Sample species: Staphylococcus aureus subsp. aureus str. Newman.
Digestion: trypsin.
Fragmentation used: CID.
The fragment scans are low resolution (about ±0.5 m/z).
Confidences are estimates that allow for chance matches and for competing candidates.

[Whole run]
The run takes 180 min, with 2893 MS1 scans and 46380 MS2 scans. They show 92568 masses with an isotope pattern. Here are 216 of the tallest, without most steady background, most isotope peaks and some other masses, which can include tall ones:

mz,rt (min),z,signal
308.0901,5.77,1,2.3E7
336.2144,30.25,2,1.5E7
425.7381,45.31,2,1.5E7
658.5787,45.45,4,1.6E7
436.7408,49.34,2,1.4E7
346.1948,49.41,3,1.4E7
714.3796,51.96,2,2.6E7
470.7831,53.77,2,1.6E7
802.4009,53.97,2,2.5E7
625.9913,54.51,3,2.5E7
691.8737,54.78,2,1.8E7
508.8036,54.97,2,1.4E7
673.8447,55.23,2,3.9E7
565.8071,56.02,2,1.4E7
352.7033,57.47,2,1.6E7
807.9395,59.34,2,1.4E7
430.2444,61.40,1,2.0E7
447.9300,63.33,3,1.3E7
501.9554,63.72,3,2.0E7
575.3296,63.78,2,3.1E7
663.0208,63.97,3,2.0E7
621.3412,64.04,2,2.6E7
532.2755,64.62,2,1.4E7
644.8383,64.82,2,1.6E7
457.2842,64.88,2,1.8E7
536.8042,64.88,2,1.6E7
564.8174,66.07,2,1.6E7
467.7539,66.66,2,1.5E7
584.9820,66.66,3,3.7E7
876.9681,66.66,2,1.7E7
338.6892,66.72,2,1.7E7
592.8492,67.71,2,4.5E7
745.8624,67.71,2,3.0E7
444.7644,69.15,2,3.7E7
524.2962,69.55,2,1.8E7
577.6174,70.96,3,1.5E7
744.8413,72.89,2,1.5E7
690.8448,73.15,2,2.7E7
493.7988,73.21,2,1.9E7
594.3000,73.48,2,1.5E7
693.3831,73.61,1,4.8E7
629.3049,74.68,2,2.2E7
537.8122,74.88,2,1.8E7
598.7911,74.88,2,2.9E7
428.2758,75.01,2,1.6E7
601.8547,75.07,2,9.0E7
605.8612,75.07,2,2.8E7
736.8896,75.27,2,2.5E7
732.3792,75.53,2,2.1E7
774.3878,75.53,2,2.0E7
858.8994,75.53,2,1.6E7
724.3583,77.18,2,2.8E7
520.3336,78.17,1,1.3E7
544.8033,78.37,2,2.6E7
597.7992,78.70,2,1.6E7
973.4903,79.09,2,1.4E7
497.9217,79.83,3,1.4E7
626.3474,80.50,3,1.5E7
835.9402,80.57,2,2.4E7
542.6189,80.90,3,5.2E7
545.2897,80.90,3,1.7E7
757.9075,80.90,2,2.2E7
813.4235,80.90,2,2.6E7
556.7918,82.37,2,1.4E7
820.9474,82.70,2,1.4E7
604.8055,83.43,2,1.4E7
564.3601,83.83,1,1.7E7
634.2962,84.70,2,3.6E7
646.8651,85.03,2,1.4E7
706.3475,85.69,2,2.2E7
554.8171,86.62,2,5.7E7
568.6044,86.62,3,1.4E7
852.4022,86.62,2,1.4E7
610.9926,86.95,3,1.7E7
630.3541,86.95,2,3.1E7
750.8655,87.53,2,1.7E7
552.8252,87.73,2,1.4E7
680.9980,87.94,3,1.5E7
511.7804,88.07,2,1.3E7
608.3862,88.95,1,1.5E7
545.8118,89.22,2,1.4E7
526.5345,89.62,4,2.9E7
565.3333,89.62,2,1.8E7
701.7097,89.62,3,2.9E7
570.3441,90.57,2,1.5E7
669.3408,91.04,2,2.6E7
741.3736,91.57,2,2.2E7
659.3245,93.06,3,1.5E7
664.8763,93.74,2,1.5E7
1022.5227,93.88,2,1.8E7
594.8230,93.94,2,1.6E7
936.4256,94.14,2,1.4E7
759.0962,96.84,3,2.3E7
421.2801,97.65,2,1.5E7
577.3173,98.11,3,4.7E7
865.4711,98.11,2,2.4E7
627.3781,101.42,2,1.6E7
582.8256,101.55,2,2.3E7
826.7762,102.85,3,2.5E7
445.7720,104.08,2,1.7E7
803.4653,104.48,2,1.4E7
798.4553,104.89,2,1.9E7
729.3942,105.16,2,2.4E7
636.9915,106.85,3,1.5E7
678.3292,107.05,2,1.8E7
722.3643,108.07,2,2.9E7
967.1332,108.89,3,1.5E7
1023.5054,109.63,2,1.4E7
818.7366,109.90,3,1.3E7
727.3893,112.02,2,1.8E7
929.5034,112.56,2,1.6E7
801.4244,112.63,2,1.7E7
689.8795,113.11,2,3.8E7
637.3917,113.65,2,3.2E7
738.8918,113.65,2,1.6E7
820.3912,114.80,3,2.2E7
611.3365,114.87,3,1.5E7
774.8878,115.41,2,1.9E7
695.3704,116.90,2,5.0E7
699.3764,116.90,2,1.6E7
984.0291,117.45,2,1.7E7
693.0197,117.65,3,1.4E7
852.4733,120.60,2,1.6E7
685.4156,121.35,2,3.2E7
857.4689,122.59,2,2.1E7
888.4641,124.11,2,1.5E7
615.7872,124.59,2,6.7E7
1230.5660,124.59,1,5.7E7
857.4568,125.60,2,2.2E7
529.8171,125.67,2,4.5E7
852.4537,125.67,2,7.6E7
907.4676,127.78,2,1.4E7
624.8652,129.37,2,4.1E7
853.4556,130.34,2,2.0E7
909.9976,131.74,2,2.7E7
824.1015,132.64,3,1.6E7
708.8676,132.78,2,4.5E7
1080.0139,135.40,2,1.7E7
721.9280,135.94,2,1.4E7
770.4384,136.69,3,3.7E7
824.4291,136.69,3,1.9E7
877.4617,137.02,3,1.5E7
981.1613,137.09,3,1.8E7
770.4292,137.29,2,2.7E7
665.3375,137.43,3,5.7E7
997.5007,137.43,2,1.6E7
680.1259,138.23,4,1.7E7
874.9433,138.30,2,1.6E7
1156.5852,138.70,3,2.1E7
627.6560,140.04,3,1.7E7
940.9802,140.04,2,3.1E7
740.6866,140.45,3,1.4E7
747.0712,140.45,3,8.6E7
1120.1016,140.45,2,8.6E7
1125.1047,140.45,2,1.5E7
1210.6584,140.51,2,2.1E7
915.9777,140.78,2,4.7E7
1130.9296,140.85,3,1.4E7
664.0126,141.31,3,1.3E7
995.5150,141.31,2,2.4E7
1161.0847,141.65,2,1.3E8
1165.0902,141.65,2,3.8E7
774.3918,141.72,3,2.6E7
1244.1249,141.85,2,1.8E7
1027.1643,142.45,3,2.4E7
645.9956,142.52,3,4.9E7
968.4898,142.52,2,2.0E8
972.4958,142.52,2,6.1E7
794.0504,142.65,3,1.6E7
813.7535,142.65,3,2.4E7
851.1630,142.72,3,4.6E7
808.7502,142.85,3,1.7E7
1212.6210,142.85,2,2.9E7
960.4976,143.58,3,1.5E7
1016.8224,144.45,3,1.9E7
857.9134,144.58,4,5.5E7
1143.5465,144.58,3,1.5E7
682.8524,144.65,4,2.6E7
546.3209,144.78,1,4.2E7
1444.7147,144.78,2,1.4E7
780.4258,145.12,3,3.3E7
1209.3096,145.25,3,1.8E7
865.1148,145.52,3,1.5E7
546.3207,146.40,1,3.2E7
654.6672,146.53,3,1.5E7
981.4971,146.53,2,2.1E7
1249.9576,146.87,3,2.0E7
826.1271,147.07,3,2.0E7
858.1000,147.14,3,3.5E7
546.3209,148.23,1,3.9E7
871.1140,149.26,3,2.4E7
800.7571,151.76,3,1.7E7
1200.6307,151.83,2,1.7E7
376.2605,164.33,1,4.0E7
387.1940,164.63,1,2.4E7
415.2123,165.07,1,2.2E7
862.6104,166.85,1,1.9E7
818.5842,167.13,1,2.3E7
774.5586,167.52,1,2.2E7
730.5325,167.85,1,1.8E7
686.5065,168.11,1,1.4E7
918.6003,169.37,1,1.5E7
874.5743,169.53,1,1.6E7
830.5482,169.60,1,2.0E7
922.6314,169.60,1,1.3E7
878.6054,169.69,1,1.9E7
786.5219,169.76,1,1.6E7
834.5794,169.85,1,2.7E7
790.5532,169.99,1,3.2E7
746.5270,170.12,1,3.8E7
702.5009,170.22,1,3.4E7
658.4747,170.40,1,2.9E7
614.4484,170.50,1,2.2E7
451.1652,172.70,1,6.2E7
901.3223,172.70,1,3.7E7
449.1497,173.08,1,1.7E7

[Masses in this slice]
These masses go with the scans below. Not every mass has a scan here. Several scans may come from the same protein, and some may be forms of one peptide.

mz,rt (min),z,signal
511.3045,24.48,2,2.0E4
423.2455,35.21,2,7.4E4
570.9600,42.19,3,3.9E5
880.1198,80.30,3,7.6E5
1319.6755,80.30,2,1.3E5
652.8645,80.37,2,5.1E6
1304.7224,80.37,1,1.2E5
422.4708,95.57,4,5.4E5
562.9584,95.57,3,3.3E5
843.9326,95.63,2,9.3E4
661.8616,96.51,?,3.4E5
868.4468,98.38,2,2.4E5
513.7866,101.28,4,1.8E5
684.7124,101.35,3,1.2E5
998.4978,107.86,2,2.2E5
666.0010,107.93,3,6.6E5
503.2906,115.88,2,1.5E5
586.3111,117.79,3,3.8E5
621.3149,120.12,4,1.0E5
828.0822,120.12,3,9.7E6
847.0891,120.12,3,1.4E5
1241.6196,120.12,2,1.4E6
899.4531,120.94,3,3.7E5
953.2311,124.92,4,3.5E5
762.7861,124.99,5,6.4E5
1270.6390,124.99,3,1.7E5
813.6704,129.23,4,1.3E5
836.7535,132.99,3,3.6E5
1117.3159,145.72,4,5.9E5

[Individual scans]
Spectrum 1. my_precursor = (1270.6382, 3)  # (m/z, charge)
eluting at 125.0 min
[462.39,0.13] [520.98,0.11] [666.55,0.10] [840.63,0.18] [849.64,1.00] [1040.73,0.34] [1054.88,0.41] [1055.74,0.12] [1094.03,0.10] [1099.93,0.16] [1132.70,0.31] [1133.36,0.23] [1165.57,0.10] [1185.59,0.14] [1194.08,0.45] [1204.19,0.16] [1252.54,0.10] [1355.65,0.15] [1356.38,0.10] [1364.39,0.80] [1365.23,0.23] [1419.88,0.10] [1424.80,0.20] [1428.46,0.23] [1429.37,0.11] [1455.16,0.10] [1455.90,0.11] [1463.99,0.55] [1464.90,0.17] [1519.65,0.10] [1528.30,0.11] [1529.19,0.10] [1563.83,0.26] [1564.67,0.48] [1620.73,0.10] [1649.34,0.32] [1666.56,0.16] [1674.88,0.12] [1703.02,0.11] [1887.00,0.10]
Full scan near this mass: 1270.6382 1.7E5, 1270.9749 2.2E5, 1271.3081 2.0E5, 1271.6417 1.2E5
Explained peaks: 462.39 is y4, 1040.73 is y9, 520.98 is y9(2+), 1252.54 is y11, 849.64 is y16(2+), 1054.88 is y20(2+), 1364.39 is y25(2+), 1428.46 is y26(2+), 1463.99 is y27(2+), 1528.30 is y28(2+), 1563.83 is y29(2+), 1620.73 is y30(2+), 1099.93 is y31(3+), 1132.70 is y32(3+), 1204.19 is y34(3+), 1424.80 is b14, 1703.02 is b16, 1887.00 is b18, 666.55 is b7-18, 1194.08 is y22(2+) or b34(3+), 1674.88 is b32(2+) or a16
Hits:
1. VTVDVGIAEAKPEDYDALLIPGGFSPDHLRGDTEGR: strong, 90%

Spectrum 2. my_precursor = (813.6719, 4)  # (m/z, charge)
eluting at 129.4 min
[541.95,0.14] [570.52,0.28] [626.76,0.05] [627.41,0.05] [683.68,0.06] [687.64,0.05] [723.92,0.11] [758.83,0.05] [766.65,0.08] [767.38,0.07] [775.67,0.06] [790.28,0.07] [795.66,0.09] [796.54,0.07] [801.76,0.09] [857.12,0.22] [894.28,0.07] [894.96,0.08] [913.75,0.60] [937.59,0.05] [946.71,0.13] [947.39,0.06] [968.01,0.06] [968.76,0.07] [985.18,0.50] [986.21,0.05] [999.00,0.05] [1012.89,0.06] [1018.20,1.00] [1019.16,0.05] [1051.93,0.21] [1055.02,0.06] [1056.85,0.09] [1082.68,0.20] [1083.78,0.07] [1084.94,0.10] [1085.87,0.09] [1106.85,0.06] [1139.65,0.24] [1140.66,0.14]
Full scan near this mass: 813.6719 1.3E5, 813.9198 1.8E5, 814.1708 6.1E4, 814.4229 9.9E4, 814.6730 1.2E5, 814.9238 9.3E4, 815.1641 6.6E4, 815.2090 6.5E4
Explained peaks: no assignments
Hits: no confident match

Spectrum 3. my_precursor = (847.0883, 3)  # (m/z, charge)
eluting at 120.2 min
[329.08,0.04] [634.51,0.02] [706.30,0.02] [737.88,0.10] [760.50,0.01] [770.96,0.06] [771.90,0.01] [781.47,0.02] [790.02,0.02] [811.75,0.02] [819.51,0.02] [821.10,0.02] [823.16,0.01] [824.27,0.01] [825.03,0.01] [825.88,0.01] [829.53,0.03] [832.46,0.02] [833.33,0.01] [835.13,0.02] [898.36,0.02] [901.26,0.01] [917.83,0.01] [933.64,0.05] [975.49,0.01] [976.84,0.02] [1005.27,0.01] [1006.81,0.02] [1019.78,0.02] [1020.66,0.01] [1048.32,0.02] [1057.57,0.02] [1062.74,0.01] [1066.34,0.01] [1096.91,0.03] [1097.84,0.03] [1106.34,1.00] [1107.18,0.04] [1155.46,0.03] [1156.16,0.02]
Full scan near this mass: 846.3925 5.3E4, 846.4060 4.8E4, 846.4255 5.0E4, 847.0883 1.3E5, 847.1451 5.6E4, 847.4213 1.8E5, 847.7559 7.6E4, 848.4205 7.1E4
Explained peaks: 933.64 is y16(2+), 1006.81 is y17(2+), 1057.57 is y18(2+), 1106.34 is y19(2+), 737.88 is y19(3+), 770.96 is y20(3+), 329.08 is b3, 832.46 is y14-18(2+)
Hits:
1. NDVPTFAIC[Carbamidomethyl]H[Carbamidomethyl]GPQILIDTDDLK: very weak, 30%

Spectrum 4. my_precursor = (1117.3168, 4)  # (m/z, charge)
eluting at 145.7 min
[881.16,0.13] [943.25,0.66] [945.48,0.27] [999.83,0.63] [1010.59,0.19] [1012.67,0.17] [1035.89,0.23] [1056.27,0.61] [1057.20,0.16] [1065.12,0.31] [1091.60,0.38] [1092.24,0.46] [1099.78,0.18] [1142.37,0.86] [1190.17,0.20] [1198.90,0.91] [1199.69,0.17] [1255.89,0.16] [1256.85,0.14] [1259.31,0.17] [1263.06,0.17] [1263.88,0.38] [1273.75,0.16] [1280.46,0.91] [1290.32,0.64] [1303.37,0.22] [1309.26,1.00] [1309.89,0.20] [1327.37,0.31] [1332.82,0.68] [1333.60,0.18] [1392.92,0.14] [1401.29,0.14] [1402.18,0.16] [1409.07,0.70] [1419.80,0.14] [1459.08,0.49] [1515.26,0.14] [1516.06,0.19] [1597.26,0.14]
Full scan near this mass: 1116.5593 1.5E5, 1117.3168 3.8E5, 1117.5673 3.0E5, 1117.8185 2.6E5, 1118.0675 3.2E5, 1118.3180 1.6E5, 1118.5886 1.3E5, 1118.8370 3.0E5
Explained peaks: 943.25 is y17(2+), 1056.27 is y19(2+), 1091.60 is y20(2+), 1142.37 is y21(2+), 1198.90 is y22(2+), 1280.46 is y23(2+), 1401.29 is y25(2+), 1459.08 is y26(2+), 1515.26 is y27(2+), 1010.59 is y27(3+), 1597.26 is y28(2+), 1065.12 is y28(3+), 1290.32 is y34(3+), 1309.26 is y35(3+), 1332.82 is y36(3+), 1409.07 is y38(3+), 1012.67 is b10, 1273.75 is b12
Hits:
1. QIDIAGPGFINFYLDNQYLTAIIPEAIEKGDQFGHVNESK via the M+1 peak: strong, 85%

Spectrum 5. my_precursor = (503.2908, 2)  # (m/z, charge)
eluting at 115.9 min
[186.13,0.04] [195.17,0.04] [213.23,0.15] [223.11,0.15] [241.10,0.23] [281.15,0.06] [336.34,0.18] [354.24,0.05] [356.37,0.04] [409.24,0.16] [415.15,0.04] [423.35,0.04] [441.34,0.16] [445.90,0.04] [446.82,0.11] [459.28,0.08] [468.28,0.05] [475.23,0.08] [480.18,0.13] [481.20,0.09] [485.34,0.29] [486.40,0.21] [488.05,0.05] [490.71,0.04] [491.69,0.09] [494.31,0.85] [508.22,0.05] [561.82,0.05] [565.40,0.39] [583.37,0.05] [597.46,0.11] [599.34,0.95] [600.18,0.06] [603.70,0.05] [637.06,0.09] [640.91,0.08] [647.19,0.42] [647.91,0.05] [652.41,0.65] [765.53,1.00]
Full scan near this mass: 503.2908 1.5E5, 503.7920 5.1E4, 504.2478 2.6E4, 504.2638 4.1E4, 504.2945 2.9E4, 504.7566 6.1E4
Explained peaks: 409.24 is y3, 565.40 is y5, 652.41 is y6, 765.53 is y7, 241.10 is b2, 354.24 is b3, 441.34 is b4, 597.46 is b6, 223.11 is b2-18, 336.34 is b3-18, 423.35 is b4-18, 213.23 is a2, 494.31 is precursor-18(2+)
Hits:
1. [Delta:H(2)C(2)]-LTLSGVFSR: moderate, 75%

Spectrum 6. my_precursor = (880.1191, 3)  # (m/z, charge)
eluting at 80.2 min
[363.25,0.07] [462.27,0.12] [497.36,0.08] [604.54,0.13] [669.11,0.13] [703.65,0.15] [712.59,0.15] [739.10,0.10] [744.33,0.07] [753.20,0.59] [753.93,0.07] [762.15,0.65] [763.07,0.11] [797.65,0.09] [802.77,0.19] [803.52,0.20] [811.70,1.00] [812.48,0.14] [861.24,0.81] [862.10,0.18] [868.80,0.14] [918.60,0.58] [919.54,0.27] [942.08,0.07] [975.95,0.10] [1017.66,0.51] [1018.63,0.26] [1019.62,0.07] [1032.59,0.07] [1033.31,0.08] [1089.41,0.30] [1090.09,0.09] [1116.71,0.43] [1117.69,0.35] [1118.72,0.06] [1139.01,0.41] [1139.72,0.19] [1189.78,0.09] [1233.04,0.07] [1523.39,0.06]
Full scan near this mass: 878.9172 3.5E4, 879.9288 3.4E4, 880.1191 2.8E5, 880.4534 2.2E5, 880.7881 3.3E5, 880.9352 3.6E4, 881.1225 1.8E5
Explained peaks: 363.25 is y3, 462.27 is y4, 803.52 is y7, 918.60 is y8, 1017.66 is y9, 1116.71 is y10, 497.36 is b10(2+), 604.54 is b12(2+), 669.11 is b13(2+), 712.59 is b14(2+), 762.15 is b15(2+), 811.70 is b16(2+), 861.24 is b17(2+), 975.95 is b19(2+), 1139.01 is b22(2+), 1233.04 is b24(2+), 703.65 is b14-18(2+), 753.20 is b15-18(2+), 802.77 is b16-18(2+), 1089.41 is b21(2+) or y21-18(2+), 919.54 is y8 13C, 1018.63 is y9 13C, 1117.69 is y10 13C
Hits:
1. KDLSNAGAHVVDESVVVDNNIVTSR: very strong, 99%

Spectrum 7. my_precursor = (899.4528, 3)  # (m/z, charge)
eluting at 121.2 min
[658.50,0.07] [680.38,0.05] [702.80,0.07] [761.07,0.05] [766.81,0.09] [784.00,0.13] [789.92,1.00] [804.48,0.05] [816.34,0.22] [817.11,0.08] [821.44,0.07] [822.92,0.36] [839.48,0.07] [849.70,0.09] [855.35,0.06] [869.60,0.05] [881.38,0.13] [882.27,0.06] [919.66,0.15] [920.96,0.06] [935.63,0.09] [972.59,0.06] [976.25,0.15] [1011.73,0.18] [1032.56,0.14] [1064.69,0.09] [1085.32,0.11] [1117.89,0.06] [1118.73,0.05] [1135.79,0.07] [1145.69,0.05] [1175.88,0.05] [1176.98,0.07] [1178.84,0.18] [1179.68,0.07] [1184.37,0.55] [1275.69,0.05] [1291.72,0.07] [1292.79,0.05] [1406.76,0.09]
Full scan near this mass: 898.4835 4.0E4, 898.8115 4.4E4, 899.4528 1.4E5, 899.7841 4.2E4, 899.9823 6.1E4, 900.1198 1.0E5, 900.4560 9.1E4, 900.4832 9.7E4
Explained peaks: 804.48 is y7, 1032.56 is y9, 1145.69 is y10, 839.48 is y15(2+), 976.25 is y17(2+), 1011.73 is y18(2+), 1085.32 is y19(2+), 1135.79 is y20(2+), 1184.37 is y21(2+), 789.92 is y21(3+), 822.92 is y22(3+), 919.66 is y16(2+) or y8
Hits:
1. N[Deamidated]DVPTFAIC[Carbamidomethyl]HGPQILIDTDDLKGR: weak, 50%
2. NDVPTFAIC[Carbamidomethyl]HGPQILIDTDDLKGR via the M+1 peak: very weak, 30%
3. NDVPTFAIC[Carbamidomethyl]HGPQ[Deamidated]ILIDTDDLKGR: very weak, 5%

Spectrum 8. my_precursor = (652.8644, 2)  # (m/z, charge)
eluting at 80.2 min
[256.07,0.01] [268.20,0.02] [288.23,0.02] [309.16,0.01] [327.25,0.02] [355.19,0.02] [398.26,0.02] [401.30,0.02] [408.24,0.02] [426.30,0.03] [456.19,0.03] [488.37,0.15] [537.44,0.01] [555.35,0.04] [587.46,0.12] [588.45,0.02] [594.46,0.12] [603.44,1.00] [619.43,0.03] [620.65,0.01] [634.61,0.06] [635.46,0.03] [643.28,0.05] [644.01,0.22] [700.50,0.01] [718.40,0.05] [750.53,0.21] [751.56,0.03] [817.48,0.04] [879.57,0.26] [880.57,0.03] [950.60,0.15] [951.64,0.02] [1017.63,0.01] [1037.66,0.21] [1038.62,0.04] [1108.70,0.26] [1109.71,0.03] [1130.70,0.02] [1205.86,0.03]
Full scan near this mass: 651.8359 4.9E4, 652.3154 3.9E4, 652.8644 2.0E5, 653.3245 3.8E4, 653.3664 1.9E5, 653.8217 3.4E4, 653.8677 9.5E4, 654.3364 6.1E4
Explained peaks: 288.23 is y2, 401.30 is y3, 488.37 is y4, 587.46 is y5, 750.53 is y6, 879.57 is y7, 950.60 is y8, 1037.66 is y9, 1108.70 is y10, 1205.86 is y11, 603.44 is y11(2+), 268.20 is b3, 426.30 is b5, 555.35 is b6, 718.40 is b7, 817.48 is b8, 1017.63 is b10, 1130.70 is b11, 594.46 is y11-18(2+), 408.24 is b5-18, 327.25 is a4, 644.01 is precursor-18(2+), 588.45 is y5 13C, 751.56 is y6 13C, 880.57 is y7 13C, 951.64 is y8 13C, 1038.62 is y9 13C, 1109.71 is y10 13C
Hits:
1. VPASAEYVSLIR: very strong, 99%

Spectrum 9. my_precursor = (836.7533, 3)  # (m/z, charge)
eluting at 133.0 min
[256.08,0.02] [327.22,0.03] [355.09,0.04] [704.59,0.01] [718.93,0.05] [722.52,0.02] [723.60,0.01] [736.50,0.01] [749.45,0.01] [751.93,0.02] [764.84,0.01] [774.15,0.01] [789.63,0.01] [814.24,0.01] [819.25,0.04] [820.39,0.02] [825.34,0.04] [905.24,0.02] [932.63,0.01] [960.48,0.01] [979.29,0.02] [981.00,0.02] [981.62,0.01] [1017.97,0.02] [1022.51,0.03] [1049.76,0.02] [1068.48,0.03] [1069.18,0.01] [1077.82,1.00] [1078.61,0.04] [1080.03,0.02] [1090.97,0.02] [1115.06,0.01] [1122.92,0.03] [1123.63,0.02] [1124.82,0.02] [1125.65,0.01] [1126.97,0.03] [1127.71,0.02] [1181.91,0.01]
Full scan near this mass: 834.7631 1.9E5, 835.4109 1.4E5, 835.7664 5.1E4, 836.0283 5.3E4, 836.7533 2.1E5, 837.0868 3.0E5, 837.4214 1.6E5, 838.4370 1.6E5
Explained peaks: 819.25 is y7, 905.24 is y16(2+), 1077.82 is y19(2+), 718.93 is y19(3+), 1126.97 is y20(2+), 256.08 is b2, 355.09 is b3, 1068.48 is y19-18(2+), 327.22 is a3, 820.39 is y7 13C
Hits:
1. [Delta:H(2)C(2)]-NDVPTFAIC[Carbamidomethyl]HGPQILIDTDDLK: very weak, 35%

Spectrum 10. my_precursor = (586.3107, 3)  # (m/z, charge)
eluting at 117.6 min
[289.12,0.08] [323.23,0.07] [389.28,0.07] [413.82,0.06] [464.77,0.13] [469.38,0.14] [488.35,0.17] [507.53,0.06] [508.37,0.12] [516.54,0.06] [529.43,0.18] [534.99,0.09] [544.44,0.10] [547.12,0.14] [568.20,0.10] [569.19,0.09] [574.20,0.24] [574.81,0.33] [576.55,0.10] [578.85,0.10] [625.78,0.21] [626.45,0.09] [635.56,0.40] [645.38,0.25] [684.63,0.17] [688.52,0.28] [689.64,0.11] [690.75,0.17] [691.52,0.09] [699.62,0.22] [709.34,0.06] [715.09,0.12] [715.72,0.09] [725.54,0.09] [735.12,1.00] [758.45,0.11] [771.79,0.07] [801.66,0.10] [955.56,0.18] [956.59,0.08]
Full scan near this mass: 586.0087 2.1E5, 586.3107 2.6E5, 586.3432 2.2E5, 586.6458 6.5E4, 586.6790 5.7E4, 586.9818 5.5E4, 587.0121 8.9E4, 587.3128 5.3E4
Explained peaks: 508.37 is y4, 645.38 is y5, 323.23 is y5(2+), 758.45 is y6, 464.77 is y8(2+), 529.43 is y9(2+), 578.85 is y10(2+), 635.56 is y11(2+), 699.62 is y12(2+), 735.12 is y13(2+), 289.12 is b2, 488.35 is b4, 625.78 is b11(2+)
Hits:
1. C[Carbamidomethyl]QAQLVEGLIHFVSR: very strong, 99%

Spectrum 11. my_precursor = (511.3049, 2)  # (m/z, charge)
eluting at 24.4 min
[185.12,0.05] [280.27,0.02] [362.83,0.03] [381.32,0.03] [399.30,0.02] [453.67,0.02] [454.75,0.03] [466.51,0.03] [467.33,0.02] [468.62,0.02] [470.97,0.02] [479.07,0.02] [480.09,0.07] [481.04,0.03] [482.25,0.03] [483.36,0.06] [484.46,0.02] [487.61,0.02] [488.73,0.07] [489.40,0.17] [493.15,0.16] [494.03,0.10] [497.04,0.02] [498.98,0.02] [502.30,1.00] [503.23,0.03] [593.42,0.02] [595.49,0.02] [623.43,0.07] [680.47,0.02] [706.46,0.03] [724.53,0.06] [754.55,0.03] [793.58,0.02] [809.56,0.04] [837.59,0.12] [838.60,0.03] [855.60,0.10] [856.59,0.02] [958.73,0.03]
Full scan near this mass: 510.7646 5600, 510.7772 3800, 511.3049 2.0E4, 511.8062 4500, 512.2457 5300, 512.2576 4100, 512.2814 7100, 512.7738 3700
Explained peaks: 185.12 is y1, 399.30 is y3, 754.55 is y7, 855.60 is y8, 623.43 is b6, 724.53 is b7, 837.59 is b8, 280.27 is y2-18, 381.32 is y3-18, 680.47 is y6-17, 706.46 is b7-18, 595.49 is a6, 809.56 is a8, 502.30 is precursor-18(2+), 856.59 is y8 13C
Hits:
1. R[Label:13C(6)15N(4)]TGNAITLR[Label:13C(6)15N(4)]: very strong, 99%

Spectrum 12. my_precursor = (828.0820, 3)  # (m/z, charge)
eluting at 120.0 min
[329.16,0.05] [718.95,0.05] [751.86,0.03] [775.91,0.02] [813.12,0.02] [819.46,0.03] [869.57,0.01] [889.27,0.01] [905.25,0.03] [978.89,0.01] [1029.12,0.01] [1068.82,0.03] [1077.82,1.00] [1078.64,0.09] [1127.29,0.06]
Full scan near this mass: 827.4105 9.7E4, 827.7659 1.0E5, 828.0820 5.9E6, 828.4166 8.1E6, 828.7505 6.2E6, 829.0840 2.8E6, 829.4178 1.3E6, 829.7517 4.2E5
Explained peaks: 819.46 is y7, 905.25 is y16(2+), 1077.82 is y19(2+), 718.95 is y19(3+), 1127.29 is y20(2+), 751.86 is y20(3+), 329.16 is b3, 1068.82 is y19-18(2+)
Hits:
1. NDVPTFAIC[Carbamidomethyl]HGPQILIDTDDLK: very strong, 99%

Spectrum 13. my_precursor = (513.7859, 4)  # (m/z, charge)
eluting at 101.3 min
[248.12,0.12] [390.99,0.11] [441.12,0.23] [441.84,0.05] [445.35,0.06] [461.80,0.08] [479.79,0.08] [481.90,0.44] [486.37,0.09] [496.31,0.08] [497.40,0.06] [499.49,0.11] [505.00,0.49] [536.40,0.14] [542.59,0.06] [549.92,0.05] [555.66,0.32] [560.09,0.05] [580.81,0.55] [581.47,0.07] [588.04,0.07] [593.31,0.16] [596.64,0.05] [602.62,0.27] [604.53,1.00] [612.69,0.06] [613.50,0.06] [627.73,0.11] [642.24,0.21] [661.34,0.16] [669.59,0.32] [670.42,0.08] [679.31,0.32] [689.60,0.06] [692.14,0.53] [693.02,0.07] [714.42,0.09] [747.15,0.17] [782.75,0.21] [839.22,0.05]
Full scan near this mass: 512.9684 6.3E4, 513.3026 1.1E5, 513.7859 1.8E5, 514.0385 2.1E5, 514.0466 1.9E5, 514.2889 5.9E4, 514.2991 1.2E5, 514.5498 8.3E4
Explained peaks: 248.12 is y2, 390.99 is y10(3+), 692.14 is y12(2+), 461.80 is y12(3+), 499.49 is y13(3+), 542.59 is y14(3+), 580.81 is y15(3+), 604.53 is y16(3+), 661.34 is y18(3+), 441.84 is b9(2+), 602.62 is b17(3+), 642.24 is y17(3+) or a7
Hits:
1. AGLADEIPDIKIEVPKDTK: strong, 95%

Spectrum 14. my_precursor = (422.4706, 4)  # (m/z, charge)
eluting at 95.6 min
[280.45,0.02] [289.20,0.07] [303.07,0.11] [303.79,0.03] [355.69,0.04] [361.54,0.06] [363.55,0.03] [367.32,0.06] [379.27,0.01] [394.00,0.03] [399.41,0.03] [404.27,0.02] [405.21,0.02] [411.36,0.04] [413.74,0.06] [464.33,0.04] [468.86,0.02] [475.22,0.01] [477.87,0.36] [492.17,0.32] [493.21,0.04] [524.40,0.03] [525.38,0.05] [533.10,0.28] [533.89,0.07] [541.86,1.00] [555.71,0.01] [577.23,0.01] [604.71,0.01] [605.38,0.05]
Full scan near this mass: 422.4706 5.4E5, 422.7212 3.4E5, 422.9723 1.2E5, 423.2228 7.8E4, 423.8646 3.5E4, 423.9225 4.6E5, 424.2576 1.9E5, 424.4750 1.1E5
Explained peaks: 477.87 is y8(2+), 541.86 is y9(2+), 492.17 is b4, 605.38 is b5, 303.07 is b5(2+), 533.10 is y9-18(2+) or y9-17(2+), 493.21 is b4 13C
Hits:
1. ITNYIQDLASHFHK: strong, 90%

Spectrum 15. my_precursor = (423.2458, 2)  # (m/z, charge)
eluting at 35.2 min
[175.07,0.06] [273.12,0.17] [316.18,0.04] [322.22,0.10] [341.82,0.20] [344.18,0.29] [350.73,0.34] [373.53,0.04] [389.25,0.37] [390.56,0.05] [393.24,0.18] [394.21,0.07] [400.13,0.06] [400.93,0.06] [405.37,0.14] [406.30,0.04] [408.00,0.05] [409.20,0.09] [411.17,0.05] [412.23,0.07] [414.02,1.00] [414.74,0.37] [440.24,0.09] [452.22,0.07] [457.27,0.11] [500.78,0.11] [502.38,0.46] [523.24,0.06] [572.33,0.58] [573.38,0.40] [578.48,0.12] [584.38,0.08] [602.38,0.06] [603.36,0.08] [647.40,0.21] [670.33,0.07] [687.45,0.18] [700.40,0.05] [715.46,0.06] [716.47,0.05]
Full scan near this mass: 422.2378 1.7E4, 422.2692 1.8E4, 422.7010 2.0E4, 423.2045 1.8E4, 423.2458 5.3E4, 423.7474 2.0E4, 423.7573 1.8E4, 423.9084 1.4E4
Explained peaks: 175.07 is y1, 389.25 is y3, 502.38 is y4, 573.38 is y5, 687.45 is y6, 273.12 is b3, 344.18 is b4, 457.27 is b5, 670.33 is y6-17, 440.24 is b5-17, 316.18 is a4, 414.02 is precursor-18(2+)
Hits:
1. TGNAITLR: very strong, 99%

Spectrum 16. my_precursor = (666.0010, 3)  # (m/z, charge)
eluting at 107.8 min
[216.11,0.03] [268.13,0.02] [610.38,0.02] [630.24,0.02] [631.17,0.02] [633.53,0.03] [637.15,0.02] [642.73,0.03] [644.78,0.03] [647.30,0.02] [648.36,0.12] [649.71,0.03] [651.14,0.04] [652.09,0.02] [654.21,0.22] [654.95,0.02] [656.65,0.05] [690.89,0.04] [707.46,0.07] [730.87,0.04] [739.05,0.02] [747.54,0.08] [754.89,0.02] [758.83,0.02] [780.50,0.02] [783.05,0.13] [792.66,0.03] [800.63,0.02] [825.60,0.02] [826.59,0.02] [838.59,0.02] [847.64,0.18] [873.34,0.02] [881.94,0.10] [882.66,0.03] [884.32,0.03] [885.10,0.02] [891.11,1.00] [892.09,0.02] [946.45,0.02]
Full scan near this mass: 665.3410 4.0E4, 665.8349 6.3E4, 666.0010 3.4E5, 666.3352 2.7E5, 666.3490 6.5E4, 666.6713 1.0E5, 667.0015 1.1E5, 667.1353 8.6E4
Explained peaks: 780.50 is y7, 633.53 is y11(2+), 690.89 is y12(2+), 747.54 is y13(2+), 783.05 is y14(2+), 847.64 is y15(2+), 891.11 is y16(2+), 637.15 is y17(3+), 216.11 is b2, 838.59 is y15-18(2+), 881.94 is y16-18(2+)
Hits:
1. SQSEALDELDKLGFTTNK: strong, 90%

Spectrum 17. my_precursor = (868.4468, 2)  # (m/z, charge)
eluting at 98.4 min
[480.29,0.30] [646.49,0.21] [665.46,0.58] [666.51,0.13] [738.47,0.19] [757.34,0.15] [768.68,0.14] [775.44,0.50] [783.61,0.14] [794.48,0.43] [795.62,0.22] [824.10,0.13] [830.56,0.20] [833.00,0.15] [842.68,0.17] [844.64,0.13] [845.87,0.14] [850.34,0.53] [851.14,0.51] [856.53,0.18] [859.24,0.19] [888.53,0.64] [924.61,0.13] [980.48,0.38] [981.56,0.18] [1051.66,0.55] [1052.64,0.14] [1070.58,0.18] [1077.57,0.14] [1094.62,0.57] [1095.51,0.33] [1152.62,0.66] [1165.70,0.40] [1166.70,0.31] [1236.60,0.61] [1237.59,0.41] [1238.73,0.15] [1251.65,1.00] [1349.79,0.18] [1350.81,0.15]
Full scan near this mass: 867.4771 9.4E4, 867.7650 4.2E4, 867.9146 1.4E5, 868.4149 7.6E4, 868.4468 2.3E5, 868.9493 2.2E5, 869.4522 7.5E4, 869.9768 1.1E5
Explained peaks: 646.49 is y5, 775.44 is y6, 888.53 is y7, 1051.66 is y8, 1152.62 is y9, 1251.65 is y10, 783.61 is y13(2+), 757.34 is y6-18, 830.56 is b8-18, 1052.64 is y8 13C
Hits:
1. VAQSVVTYLENEDIR: very strong, 99%

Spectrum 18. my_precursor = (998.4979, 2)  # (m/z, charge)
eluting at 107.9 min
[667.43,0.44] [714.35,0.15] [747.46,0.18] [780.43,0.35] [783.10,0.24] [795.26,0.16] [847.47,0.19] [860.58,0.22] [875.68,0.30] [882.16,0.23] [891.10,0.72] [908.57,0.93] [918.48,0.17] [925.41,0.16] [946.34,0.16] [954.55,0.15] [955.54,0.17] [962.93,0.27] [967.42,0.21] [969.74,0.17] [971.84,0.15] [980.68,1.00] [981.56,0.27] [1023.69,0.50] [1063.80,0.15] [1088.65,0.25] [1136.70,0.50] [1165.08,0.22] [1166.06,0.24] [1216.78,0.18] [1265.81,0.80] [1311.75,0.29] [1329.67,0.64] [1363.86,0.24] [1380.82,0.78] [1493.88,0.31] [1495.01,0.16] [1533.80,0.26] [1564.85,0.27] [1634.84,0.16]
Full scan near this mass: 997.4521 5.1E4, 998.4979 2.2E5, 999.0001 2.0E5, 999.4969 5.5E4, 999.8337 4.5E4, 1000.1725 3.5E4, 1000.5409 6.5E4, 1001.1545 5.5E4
The same neutral mass as scan 16, in a different charge state and at about the same time. Recurring here: scan 16's y7, y13(2+), y14(2+), y15(2+) and y16(2+).
Explained peaks: 667.43 is y6, 780.43 is y7, 908.57 is y8, 1023.69 is y9, 1136.70 is y10, 1265.81 is y11, 1380.82 is y12, 1493.88 is y13, 747.46 is y13(2+), 1564.85 is y14, 783.10 is y14(2+), 847.47 is y15(2+), 891.10 is y16(2+), 860.58 is b8, 1088.65 is b10, 1216.78 is b11, 1329.67 is b12, 1533.80 is b14, 1634.84 is b15, 1363.86 is y12-17, 882.16 is y16-18(2+), 714.35 is b7-17, 955.54 is b9-18, 1311.75 is b12-18, 1495.01 is y13 13C
Hits:
1. SQSEALDELDKLGFTTNK: very strong, 99%

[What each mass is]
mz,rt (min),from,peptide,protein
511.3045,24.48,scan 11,R[Label:13C(6)15N(4)]TGNAITLR[Label:13C(6)15N(4)],argS
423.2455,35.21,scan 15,TGNAITLR,argS
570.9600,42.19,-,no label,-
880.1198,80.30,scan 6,KDLSNAGAHVVDESVVVDNNIVTSR,SAV1875
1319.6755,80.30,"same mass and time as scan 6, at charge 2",KDLSNAGAHVVDESVVVDNNIVTSR,SAV1875
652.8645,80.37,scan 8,VPASAEYVSLIR,rsbW
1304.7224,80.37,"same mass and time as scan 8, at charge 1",VPASAEYVSLIR,rsbW
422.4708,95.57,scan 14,ITNYIQDLASHFHK,argS
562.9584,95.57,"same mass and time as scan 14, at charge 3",ITNYIQDLASHFHK,argS
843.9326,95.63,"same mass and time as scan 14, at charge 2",ITNYIQDLASHFHK,argS
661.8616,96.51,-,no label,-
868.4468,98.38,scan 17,VAQSVVTYLENEDIR,ligA
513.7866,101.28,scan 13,AGLADEIPDIKIEVPKDTK,argS
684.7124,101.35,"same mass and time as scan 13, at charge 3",AGLADEIPDIKIEVPKDTK,argS
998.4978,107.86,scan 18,SQSEALDELDKLGFTTNK,ligA
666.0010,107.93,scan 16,SQSEALDELDKLGFTTNK,ligA
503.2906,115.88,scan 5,[Delta:H(2)C(2)]-LTLSGVFSR (uncertain),"rsbW, if the peptide is right"
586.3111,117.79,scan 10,C[Carbamidomethyl]QAQLVEGLIHFVSR,ligA
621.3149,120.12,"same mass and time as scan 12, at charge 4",NDVPTFAIC[Carbamidomethyl]HGPQILIDTDDLK,SAV1875
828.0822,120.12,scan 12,NDVPTFAIC[Carbamidomethyl]HGPQILIDTDDLK,SAV1875
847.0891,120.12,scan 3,NDVPTFAIC[Carbamidomethyl]H[Carbamidomethyl]GPQILIDTDDLK (only a guess),"SAV1875, if the peptide is right"
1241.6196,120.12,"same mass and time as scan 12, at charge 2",NDVPTFAIC[Carbamidomethyl]HGPQILIDTDDLK,SAV1875
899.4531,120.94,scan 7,N[Deamidated]DVPTFAIC[Carbamidomethyl]HGPQILIDTDDLKGR (modification uncertain),SAV1875
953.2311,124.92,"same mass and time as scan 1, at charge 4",VTVDVGIAEAKPEDYDALLIPGGFSPDHLRGDTEGR,SAV1875
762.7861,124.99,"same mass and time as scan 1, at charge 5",VTVDVGIAEAKPEDYDALLIPGGFSPDHLRGDTEGR,SAV1875
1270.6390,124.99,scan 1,VTVDVGIAEAKPEDYDALLIPGGFSPDHLRGDTEGR,SAV1875
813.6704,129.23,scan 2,no label,-
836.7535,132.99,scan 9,[Delta:H(2)C(2)]-NDVPTFAIC[Carbamidomethyl]HGPQILIDTDDLK (only a guess),"SAV1875, if the peptide is right"
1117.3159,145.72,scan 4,QIDIAGPGFINFYLDNQYLTAIIPEAIEKGDQFGHVNESK via the M+1 peak,argS

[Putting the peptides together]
- Scans 1, 6, 7 and 12: 4 peptides of Uncharacterized protein SAV1875 (SAV1875, P0A0K0). These scans cover residues 51-86, 97-120 and 130-154 of its 171 residues. Scans 3 and 9 may belong here too.
- Scans 4, 11, 13, 14 and 15: 5 peptides of Arginine--tRNA ligase (argS, A6QER9). These scans cover residues 22-40, 80-119, 384-392 and 496-509 of its 553 residues.
- Scans 10, 16, 17 and 18: 3 peptides of DNA ligase (ligA, A6QID2). These scans cover residues 231-248, 424-438 and 548-562 of its 667 residues.